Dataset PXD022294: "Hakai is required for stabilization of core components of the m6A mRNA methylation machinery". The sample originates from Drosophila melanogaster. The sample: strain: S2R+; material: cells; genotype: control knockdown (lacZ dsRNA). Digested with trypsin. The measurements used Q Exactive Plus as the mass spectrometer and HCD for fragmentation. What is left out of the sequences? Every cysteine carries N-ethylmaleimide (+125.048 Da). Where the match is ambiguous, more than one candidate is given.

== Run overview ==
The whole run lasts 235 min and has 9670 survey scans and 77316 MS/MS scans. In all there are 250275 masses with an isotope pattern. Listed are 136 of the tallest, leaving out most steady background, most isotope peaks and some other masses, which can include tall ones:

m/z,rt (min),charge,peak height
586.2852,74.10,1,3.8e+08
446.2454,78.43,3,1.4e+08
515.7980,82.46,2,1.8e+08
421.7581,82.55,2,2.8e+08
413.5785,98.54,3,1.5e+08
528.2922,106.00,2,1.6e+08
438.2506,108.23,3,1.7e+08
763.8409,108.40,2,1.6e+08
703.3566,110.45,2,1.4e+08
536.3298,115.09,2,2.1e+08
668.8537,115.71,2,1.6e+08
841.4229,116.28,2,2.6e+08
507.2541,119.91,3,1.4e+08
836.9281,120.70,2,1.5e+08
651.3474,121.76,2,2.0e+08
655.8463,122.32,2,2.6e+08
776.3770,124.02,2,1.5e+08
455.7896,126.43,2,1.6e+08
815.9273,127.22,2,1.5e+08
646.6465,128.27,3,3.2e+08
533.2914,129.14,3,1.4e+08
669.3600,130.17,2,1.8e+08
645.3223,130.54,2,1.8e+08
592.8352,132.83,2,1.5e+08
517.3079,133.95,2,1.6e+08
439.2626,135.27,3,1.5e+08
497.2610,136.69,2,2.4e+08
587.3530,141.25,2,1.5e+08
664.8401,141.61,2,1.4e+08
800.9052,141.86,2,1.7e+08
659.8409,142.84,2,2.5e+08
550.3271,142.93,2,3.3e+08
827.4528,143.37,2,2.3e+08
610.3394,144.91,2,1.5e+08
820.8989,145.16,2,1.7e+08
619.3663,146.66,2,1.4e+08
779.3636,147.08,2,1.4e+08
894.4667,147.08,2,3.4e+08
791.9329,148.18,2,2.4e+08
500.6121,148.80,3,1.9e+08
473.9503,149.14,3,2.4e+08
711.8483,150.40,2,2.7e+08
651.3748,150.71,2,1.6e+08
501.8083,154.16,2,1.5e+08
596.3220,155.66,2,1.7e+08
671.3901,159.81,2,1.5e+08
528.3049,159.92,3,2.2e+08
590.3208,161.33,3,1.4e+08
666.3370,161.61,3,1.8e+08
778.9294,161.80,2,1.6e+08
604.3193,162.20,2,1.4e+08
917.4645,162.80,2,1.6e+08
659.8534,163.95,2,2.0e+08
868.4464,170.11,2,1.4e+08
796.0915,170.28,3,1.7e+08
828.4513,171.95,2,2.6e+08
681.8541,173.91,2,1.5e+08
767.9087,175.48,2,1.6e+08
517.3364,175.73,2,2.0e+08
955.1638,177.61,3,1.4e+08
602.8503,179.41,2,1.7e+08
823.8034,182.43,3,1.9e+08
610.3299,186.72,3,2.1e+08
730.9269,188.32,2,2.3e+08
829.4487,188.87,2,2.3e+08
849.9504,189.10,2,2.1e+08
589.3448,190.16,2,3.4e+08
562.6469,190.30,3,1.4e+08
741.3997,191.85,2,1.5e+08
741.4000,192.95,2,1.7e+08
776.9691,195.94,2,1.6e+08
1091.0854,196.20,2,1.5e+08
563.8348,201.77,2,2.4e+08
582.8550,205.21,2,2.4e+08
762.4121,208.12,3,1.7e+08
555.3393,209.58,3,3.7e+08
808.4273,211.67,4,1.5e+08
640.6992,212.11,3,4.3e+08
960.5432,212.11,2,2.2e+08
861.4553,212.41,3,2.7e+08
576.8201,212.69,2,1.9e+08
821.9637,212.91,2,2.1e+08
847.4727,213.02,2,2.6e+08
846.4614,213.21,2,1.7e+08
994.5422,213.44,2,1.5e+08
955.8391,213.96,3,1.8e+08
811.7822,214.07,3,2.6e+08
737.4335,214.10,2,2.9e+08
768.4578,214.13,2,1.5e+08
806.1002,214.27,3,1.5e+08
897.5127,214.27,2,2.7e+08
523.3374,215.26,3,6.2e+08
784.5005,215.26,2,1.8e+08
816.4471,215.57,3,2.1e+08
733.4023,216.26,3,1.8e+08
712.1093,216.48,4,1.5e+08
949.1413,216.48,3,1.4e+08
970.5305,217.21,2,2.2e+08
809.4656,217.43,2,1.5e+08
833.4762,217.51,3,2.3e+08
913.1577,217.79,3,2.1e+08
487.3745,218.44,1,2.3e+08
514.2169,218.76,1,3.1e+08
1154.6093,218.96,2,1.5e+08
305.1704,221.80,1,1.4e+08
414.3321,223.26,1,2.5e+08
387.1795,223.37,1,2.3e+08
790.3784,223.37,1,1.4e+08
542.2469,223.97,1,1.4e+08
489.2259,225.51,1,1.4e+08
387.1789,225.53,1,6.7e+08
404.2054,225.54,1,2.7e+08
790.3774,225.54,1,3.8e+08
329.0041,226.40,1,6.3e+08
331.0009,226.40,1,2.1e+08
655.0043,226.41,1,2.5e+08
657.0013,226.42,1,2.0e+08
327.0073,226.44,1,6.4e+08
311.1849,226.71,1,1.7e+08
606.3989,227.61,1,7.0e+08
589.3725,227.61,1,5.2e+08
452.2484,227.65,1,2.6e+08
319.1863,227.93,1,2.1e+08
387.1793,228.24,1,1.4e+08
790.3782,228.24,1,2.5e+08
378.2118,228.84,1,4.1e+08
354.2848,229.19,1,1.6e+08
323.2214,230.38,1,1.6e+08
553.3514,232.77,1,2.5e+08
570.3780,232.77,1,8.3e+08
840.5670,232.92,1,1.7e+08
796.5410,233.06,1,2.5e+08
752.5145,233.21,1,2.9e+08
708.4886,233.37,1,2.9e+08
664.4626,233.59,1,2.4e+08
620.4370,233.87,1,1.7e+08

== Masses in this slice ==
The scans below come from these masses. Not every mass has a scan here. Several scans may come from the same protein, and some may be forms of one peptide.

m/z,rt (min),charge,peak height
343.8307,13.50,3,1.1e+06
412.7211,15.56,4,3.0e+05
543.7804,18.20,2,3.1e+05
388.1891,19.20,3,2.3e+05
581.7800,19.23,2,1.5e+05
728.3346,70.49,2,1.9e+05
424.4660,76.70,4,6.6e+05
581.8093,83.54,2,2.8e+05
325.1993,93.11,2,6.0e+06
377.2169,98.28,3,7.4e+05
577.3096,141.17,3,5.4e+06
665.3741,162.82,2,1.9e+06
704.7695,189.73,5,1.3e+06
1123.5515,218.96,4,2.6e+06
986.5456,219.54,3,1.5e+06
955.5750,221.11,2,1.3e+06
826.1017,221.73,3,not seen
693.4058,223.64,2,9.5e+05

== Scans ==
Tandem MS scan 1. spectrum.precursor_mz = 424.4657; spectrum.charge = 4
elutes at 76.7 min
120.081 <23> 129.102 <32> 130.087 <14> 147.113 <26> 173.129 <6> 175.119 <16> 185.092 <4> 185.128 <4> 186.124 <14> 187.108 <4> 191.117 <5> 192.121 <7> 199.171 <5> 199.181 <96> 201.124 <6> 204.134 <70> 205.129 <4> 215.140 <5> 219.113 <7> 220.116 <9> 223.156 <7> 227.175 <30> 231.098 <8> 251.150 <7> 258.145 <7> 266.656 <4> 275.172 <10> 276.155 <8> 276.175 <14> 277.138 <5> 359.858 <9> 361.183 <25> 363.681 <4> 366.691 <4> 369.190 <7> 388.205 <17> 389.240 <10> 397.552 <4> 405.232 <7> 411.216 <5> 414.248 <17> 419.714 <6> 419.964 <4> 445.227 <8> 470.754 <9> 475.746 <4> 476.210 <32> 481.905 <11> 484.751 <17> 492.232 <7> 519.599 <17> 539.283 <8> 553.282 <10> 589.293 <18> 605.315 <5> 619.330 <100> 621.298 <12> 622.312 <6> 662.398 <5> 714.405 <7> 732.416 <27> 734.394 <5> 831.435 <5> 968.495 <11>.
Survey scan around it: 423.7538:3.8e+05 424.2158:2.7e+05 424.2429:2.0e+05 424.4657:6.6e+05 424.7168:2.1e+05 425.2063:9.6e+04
Best candidate: no reliable match

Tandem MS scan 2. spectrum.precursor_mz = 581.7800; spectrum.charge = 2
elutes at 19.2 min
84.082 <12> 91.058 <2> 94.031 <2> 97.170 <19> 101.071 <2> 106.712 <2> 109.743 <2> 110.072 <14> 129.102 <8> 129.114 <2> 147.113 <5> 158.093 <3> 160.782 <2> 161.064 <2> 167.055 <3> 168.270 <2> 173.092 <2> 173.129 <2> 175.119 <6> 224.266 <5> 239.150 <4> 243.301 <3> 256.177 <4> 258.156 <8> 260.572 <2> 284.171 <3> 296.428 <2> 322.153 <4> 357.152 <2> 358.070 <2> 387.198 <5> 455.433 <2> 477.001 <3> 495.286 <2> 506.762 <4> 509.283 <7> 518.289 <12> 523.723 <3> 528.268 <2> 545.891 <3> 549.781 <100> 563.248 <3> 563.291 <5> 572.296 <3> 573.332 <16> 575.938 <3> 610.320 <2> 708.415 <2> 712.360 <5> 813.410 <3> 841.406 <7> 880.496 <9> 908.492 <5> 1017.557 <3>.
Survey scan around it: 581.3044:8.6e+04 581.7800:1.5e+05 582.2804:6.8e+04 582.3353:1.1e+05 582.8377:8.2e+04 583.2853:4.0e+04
Best candidate: TREPVEEM(+15.99)R
Assignment confidence: fairly confident
Assigned peaks:
129.11,immonium R
158.09,y1-NH3
175.12,y1
258.16,b2
322.15,y2
387.20,b3
549.78,parent-CH4SO(2+)
712.36,b6
813.41,a7
841.41,b7

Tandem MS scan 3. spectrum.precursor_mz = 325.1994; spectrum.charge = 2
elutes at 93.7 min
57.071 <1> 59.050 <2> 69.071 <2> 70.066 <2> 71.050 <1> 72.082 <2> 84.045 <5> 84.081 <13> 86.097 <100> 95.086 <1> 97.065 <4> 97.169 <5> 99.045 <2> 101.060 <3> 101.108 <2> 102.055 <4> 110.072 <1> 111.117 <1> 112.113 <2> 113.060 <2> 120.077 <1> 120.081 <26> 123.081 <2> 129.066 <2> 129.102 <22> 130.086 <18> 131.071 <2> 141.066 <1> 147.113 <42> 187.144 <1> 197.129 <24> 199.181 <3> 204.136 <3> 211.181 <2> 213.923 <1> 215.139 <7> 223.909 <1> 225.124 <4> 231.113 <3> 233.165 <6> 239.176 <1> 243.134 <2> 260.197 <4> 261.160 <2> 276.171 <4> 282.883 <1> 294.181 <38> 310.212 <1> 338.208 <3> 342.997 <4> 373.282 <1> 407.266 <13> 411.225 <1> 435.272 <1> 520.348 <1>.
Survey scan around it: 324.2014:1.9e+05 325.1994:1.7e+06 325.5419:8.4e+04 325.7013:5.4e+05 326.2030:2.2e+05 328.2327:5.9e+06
Best candidate: unknown

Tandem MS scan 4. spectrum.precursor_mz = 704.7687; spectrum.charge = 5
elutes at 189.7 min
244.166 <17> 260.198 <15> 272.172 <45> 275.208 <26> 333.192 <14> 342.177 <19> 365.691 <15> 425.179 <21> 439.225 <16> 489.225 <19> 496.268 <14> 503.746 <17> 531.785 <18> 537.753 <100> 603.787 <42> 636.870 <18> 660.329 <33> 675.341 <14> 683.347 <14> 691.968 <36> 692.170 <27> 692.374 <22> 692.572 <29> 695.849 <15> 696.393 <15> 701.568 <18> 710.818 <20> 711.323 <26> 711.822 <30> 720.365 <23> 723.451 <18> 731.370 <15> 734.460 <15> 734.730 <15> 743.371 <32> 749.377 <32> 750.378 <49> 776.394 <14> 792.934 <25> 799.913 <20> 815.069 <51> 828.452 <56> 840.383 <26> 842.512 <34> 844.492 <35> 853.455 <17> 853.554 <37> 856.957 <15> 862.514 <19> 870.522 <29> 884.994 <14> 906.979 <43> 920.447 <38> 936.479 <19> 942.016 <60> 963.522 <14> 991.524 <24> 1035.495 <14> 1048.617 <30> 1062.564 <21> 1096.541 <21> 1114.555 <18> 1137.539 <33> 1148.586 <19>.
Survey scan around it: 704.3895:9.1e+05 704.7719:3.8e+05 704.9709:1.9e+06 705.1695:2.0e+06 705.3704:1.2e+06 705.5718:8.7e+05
Best candidate: unknown

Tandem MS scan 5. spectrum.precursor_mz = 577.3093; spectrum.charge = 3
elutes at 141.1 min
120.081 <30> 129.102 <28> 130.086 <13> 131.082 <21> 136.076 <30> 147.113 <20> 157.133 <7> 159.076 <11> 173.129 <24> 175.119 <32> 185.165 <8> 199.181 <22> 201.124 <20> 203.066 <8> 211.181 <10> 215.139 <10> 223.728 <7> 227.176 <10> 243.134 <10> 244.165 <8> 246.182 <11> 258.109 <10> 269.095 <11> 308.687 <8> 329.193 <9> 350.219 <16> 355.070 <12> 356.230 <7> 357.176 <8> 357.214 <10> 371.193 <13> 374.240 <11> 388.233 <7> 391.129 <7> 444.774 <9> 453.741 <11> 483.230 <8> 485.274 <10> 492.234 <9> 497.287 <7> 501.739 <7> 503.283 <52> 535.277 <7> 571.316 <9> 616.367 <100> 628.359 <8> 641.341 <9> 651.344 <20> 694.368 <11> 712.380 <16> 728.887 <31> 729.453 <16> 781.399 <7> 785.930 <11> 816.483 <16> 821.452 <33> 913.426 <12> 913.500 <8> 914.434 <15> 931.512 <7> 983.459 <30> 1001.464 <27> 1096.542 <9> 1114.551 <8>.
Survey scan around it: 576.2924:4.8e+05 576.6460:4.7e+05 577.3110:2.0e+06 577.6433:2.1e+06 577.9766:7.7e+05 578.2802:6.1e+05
Best candidate: VLHFGSASDSLIEQVK
Assignment confidence: confident
Assigned peaks:
120.08,immonium F
129.10,y1-H2O
130.09,y1-NH3
131.08,SA-CO internal
147.11,y1
159.08,SA internal
173.13,SL-CO internal
185.17,a2
199.18,LI-CO internal
201.12,SL internal
203.07,SD internal
215.14,IE-CO internal
227.18,LI internal
243.13,IE internal
246.18,y2
258.11,EQ internal
308.69,y5(2+)
350.22,b3
356.23,y3-H2O
357.18,EQV internal
357.21,y3-NH3
371.19,IEQ internal
374.24,y3
485.27,y4-H2O
492.23,b10-H2O(2+)
497.29,b4
503.28,y4
616.37,y5
641.34,b6
694.37,b7-H2O
712.38,b7
729.45,y6
781.40,b8-H2O
816.48,y7
913.50,y8-H2O
914.43,b9
931.51,y8
983.46,b10-H2O
1001.46,b10
1096.54,b11-H2O
1114.55,b11

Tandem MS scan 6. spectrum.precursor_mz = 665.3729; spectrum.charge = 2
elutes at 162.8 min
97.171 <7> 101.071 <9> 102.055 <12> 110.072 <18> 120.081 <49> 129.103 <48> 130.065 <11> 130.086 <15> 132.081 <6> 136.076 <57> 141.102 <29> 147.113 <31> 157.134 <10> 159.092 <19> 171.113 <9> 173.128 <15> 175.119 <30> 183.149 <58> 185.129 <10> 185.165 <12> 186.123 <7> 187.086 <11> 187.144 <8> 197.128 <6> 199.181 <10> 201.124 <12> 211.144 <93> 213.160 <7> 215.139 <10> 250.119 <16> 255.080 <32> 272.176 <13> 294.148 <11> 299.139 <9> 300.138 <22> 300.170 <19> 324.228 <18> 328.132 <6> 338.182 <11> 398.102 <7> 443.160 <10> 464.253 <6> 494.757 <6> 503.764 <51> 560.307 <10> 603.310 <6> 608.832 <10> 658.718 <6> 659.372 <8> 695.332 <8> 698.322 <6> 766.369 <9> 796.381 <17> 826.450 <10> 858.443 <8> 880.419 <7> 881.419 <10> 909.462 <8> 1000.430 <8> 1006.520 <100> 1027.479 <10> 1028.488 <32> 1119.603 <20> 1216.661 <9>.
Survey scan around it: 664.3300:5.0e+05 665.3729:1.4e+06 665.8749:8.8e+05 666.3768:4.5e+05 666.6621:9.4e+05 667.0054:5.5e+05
Best candidate: IPLPLTVEEYR
Assignment confidence: confident
Assigned peaks:
102.06,immonium E
136.08,immonium Y
173.13,TV-CO internal
175.12,y1
183.15,a2
187.14,LT-CO internal
197.13,LT-H2O internal
201.12,TV internal
211.14,b2
215.14,LT internal
324.23,b3
338.18,y2
494.76,y8-H2O(2+)
503.76,y8(2+)
560.31,y9(2+)
608.83,y10(2+)
695.33,y5
796.38,y6
909.46,y7
1006.52,y8
1119.60,y9
1216.66,y10

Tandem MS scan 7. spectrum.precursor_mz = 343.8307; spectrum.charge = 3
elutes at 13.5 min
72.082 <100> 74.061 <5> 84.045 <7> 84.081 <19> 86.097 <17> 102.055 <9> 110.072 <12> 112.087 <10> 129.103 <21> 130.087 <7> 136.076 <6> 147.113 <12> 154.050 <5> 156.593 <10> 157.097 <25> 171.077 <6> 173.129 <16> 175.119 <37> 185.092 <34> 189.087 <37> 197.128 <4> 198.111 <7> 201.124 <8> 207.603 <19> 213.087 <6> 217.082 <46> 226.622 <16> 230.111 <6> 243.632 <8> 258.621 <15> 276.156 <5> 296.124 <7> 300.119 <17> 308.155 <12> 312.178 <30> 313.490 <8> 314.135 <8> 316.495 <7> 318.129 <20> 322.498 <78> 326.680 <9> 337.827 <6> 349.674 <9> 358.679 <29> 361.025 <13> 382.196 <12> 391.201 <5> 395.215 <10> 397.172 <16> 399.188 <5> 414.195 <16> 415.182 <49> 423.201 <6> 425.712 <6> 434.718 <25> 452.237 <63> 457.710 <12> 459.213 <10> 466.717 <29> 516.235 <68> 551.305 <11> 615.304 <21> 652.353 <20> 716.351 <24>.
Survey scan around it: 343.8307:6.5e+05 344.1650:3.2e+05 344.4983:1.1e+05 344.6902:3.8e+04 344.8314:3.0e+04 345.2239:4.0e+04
Best candidate: unidentified

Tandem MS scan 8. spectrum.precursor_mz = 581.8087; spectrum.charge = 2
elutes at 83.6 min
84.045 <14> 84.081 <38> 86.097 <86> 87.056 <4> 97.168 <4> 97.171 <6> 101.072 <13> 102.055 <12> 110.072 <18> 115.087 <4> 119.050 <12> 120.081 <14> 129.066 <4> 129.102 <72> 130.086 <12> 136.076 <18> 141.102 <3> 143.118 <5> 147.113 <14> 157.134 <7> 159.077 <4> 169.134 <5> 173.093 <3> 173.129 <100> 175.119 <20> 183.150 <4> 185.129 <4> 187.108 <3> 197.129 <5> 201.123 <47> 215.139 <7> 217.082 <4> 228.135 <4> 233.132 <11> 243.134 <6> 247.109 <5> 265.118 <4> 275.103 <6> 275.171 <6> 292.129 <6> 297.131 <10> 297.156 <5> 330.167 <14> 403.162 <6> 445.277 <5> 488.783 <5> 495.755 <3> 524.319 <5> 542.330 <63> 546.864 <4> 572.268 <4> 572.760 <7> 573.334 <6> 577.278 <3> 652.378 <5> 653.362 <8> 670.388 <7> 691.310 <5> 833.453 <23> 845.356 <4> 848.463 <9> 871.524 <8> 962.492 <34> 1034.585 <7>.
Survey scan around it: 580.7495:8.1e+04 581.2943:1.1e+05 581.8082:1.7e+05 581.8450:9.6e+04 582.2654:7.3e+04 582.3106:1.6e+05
Best candidate: SIEYQPGLGAK
Assignment confidence: confident
Assigned peaks:
84.05,immonium E-H2O
84.08,immonium K-NH3
86.10,immonium L/I
101.07,immonium Q
102.06,immonium E
129.07,GA internal
129.10,y1-H2O
130.09,y1-NH3
136.08,immonium Y
147.11,y1
173.13,a2
201.12,b2
215.14,IE-CO internal
228.14,GLG internal
243.13,IE internal
275.17,y3
292.13,YQ internal
330.17,b3
445.28,y5
542.33,y6
653.36,y7-NH3
670.39,y7
833.45,y8
962.49,y9

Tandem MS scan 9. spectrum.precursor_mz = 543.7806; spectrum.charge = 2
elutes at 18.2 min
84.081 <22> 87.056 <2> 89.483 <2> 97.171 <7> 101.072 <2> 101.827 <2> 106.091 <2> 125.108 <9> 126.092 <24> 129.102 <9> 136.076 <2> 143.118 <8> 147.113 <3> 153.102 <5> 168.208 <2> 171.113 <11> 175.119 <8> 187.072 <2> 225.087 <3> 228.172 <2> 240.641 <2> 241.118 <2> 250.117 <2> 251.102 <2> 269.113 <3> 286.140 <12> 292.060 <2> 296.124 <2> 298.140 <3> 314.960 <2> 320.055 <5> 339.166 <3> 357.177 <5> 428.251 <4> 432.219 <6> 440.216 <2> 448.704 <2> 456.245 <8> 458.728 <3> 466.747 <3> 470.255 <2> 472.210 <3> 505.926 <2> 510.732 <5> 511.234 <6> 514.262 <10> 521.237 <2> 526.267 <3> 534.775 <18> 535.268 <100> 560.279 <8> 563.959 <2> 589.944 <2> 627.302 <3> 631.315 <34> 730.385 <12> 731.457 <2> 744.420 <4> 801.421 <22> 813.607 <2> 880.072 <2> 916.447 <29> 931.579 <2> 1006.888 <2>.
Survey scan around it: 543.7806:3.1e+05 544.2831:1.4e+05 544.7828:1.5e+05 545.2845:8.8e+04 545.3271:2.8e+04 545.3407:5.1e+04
Best candidate: LGGEVAPSGSGR
Assignment confidence: doubtful
Assigned peaks:
143.12,a2
153.10,b2-H2O
171.11,b2
175.12,y1
187.07,GE internal
286.14,GEV internal
339.17,b4-H2O
357.18,b4
428.25,a5
456.25,b5
458.73,y10(2+)
534.78,parent-H2O(2+)
535.27,parent-NH3(2+)
560.28,y6
631.32,y7
730.39,y8
916.45,y10

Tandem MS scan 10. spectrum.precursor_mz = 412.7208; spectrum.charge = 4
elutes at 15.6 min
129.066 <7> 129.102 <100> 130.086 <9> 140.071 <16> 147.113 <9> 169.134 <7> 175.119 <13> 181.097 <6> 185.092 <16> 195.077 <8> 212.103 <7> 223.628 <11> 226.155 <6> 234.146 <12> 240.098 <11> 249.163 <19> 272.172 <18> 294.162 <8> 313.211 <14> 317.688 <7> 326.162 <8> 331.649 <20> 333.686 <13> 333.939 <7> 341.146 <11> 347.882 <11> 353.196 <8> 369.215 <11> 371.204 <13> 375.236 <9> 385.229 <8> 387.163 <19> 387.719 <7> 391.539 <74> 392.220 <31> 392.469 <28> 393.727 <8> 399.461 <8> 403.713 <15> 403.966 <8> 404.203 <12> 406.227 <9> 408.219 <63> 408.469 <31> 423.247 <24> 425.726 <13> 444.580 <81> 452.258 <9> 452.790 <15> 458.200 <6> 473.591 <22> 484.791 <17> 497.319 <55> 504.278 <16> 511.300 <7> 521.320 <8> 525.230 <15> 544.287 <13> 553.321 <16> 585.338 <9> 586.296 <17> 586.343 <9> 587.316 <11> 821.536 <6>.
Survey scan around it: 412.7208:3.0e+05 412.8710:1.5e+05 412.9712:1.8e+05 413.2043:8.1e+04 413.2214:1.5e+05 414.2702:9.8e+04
Best candidate: unknown

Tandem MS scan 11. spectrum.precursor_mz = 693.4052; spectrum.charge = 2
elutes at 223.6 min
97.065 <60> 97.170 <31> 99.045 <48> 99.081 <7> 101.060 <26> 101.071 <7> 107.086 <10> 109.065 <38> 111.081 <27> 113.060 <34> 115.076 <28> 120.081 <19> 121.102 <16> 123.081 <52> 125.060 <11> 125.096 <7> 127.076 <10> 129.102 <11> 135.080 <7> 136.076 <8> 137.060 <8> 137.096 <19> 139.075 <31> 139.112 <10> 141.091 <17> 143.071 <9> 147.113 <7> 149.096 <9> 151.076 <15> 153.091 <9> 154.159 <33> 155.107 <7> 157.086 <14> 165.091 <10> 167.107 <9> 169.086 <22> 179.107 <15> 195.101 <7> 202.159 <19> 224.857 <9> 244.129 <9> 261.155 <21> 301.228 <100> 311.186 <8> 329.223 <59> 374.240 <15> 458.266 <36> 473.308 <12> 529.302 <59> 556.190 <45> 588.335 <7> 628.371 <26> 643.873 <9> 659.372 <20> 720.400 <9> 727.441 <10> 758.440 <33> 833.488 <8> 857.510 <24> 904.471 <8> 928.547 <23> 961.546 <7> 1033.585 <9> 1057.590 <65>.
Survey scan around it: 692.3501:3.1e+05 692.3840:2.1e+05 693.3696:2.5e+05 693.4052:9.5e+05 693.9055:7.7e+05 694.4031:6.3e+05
Best candidate: no reliable match

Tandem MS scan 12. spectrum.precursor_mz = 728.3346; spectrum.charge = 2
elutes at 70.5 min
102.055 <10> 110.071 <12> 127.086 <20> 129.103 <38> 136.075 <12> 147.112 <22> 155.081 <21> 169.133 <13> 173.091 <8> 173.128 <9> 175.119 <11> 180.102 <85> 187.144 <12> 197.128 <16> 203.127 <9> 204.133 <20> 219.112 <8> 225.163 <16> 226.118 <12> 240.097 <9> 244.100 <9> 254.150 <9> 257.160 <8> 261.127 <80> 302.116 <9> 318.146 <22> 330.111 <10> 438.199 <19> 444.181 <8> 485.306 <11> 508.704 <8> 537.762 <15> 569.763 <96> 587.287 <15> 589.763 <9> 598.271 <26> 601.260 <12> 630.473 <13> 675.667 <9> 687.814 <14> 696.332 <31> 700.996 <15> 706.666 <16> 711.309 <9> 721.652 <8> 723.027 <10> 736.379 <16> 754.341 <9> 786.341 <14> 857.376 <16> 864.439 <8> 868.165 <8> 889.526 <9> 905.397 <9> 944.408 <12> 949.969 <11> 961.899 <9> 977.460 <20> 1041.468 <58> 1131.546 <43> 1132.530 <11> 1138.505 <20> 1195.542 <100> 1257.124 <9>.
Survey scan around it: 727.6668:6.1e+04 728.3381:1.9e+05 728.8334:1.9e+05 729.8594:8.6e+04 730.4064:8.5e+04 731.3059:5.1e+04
Best candidate: LM(+15.99)GPPSANAYSM(+15.99)GK
Assignment confidence: confident
Assigned peaks:
127.09,GP-CO internal
129.10,y1-H2O
136.08,immonium Y
147.11,y1
155.08,GP internal
197.13,b2-CH4SO
204.13,y2
254.15,b3-CH4SO
261.13,b2
302.12,M(+15.99)GP internal
318.15,b3
438.20,y4
537.76,y11-CH4SO(2+)
569.76,y11(2+)
589.76,y12-NH3(2+)
598.27,y12(2+)
601.26,y5
696.33,parent-CH4SO(2+)
786.34,y7
857.38,y8
944.41,y9
977.46,y10-CH4SO
1041.47,y10
1138.51,y11
1195.54,y12

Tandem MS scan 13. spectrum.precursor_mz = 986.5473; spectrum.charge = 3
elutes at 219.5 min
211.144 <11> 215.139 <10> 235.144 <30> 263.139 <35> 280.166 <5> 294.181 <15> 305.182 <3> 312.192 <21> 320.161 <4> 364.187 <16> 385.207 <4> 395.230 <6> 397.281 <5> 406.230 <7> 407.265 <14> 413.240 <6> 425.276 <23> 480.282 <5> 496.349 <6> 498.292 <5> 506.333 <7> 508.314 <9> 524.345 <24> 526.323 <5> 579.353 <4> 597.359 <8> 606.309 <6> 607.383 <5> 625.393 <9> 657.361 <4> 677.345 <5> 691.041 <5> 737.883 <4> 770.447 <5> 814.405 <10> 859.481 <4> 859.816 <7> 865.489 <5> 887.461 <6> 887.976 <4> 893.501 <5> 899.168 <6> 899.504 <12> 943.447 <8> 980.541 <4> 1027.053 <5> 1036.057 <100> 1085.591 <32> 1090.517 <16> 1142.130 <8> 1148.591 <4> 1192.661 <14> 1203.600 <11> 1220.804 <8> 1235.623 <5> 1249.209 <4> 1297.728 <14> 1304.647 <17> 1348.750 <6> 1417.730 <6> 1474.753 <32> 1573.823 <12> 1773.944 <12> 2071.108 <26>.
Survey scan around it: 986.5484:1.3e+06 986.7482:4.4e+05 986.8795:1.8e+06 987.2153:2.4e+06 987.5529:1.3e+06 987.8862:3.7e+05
Best candidate: YVTPLTIVPTVSLVGLTLFEHAAETASK
Assignment confidence: confident
Assigned peaks:
211.14,PL internal
215.14,LT internal
235.14,a2
263.14,b2
294.18,TPL-H2O internal
305.18,y3
312.19,TPL internal
364.19,b3
385.21,PTVS internal
406.23,y4
413.24,TPLT internal
425.28,PLTI internal
498.29,PTVSL internal
524.35,PLTIV internal
597.36,PTVSLV internal
606.31,y6
657.36,b6-H2O
677.35,y7
737.88,y14(2+)
770.45,b7-H2O
814.41,y8
865.49,y25(3+)
899.17,y26(3+)
899.50,y26(3+) iso1
943.45,y9
980.54,parent-H2O(3+)
1027.05,y20-H2O(2+)
1036.06,y20(2+)
1085.59,y21(2+)
1090.52,y10
1142.13,y22(2+)
1192.66,y23(2+)
1203.60,y11
1249.21,y24(2+)
1297.73,y25(2+)
1304.65,y12
1417.73,y13
1474.75,y14
1573.82,y15
1773.94,y17
2071.11,y20

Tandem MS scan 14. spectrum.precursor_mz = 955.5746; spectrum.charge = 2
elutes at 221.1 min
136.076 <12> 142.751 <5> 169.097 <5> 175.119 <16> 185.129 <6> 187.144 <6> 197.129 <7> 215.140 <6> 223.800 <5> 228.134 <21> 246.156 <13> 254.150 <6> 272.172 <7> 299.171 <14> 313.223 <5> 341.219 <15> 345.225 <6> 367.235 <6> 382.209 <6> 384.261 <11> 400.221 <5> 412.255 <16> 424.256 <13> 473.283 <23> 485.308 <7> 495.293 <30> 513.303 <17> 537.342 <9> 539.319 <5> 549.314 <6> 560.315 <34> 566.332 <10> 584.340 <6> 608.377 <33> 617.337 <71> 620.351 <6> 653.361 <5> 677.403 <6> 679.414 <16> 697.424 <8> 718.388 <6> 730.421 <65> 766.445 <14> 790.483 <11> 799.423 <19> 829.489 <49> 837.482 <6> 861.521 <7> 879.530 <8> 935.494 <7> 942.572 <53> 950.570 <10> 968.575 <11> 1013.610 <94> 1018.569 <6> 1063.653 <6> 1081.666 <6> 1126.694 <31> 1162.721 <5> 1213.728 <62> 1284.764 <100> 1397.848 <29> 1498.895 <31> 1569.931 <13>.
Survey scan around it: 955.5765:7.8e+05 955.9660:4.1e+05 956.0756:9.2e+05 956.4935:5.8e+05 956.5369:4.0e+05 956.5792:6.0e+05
Best candidate: GGILATIASLALVIGSGAVAR
Assignment confidence: confident
Assigned peaks:
175.12,y1
185.13,LA internal
187.14,TI-CO internal
197.13,TI-H2O internal
215.14,TI internal
228.13,b3
246.16,y2
299.17,GAVA internal
313.22,a4
341.22,b4
345.23,y3
384.26,a5
412.26,b5
473.28,y5
485.31,a6
495.29,b6-H2O
513.30,b6
560.32,y6
608.38,b7-H2O
617.34,y7
679.41,b8-H2O
697.42,b8
730.42,y8
766.45,b9-H2O
829.49,y9
879.53,b10-H2O
942.57,y10
950.57,b11-H2O
968.58,b11
1013.61,y11
1063.65,b12-H2O
1081.67,b12
1126.69,y12
1162.72,b13-H2O
1213.73,y13
1284.76,y14
1397.85,y15
1498.90,y16
1569.93,y17

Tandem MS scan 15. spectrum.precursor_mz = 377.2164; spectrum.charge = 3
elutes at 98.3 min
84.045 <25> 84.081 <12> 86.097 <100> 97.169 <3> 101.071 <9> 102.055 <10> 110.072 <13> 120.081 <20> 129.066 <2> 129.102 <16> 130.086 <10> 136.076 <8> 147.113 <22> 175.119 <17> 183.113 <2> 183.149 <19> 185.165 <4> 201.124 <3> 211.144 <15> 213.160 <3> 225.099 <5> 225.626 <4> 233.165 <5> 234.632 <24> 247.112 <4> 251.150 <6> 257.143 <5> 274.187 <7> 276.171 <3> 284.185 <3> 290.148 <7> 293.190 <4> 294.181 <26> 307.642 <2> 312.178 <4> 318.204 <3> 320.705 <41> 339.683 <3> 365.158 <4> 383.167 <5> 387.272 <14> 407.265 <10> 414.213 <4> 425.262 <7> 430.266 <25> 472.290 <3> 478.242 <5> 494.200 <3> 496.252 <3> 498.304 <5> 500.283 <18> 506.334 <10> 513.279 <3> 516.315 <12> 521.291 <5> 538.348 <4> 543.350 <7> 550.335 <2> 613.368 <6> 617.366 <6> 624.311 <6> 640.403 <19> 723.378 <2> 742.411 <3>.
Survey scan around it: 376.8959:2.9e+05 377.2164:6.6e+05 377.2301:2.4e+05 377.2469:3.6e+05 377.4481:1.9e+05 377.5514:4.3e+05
Best candidate: ASHSLQVIFK
Assignment confidence: confident
Assigned peaks:
84.05,immonium Q-NH3
84.08,immonium K-NH3
86.10,immonium L/I
101.07,immonium Q
110.07,immonium H
120.08,immonium F
129.10,y1-H2O
130.09,y1-NH3
147.11,y1
276.17,y2-H2O
294.18,y2
365.16,b4-H2O
383.17,b4
407.27,y3
478.24,b5-H2O
496.25,b5
506.33,y4
521.29,y9-NH3(2+)
617.37,y5-NH3
624.31,b6
723.38,b7

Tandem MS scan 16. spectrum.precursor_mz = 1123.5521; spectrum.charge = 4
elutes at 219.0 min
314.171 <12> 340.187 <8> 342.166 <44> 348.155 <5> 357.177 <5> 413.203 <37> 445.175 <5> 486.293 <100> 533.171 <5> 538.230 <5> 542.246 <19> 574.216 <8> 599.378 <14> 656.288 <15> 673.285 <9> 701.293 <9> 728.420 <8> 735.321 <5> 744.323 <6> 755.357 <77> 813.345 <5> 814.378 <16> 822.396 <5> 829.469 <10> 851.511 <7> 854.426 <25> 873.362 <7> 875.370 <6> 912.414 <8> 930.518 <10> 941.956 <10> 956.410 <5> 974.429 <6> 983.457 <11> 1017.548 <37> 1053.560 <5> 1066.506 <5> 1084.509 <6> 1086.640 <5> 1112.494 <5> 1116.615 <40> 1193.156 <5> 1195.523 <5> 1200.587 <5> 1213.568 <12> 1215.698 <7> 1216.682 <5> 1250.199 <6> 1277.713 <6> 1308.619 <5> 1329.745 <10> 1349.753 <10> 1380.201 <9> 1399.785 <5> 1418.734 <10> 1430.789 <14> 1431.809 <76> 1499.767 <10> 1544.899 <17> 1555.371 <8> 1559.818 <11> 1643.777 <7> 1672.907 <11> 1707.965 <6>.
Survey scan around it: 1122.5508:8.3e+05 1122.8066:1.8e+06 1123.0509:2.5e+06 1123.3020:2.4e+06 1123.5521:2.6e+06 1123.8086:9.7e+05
Best candidate: unassigned

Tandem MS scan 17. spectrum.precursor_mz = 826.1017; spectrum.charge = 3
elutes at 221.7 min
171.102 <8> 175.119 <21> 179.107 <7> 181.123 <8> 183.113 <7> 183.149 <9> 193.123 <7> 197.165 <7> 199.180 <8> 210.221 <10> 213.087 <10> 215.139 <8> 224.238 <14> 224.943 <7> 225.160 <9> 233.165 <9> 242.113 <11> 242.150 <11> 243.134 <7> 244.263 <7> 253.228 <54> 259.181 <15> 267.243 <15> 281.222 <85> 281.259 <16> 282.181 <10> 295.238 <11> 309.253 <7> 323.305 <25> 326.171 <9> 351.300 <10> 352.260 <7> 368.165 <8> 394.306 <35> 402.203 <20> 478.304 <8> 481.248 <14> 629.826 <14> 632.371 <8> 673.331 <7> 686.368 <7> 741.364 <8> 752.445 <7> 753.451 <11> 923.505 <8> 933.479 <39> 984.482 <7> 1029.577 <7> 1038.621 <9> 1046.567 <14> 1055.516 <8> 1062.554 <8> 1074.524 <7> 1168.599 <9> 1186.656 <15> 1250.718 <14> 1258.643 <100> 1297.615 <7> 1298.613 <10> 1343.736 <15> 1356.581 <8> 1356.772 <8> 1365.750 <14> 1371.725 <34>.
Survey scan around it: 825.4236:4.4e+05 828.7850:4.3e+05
Best candidate: no peptide assigned

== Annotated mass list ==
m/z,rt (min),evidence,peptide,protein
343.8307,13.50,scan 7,unknown,-
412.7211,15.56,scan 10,unknown,-
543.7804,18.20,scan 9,LGGEVAPSGSGR (only a guess),-
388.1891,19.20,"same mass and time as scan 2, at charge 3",TREPVEEM(+15.99)R,RH72958p (Q9VZ34)
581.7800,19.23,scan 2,TREPVEEM(+15.99)R,RH72958p (Q9VZ34)
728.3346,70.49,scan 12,LM(+15.99)GPPSANAYSM(+15.99)GK,RH72958p (Q9VZ34)
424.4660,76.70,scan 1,unknown,-
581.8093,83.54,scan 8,SIEYQPGLGAK,RH72958p (Q9VZ34)
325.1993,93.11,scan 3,unknown,-
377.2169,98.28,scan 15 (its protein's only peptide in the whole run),ASHSLQVIFK,unc-5 (rests on one peptide)
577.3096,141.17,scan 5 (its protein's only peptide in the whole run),VLHFGSASDSLIEQVK,"Phosphatidylserine decarboxylase proenzyme, mitochondrial (C6TPB6) (rests on one peptide)"
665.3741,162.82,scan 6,IPLPLTVEEYR,rdgB
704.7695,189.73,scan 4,unknown,-
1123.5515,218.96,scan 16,unknown,-
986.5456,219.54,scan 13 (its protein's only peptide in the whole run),YVTPLTIVPTVSLVGLTLFEHAAETASK,LD30822p (Q9VH02) (rests on one peptide)
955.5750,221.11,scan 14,GGILATIASLALVIGSGAVAR,RH72958p (Q9VZ34)
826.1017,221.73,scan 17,unknown,-
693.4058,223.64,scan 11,unknown,-

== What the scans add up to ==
- Scans 2, 8, 12 and 14: 4 peptides of RH72958p (Dmel\CG2076, Q9VZ34). These scans cover residues 50-58, 66-79 and 155-186 of its 341 residues.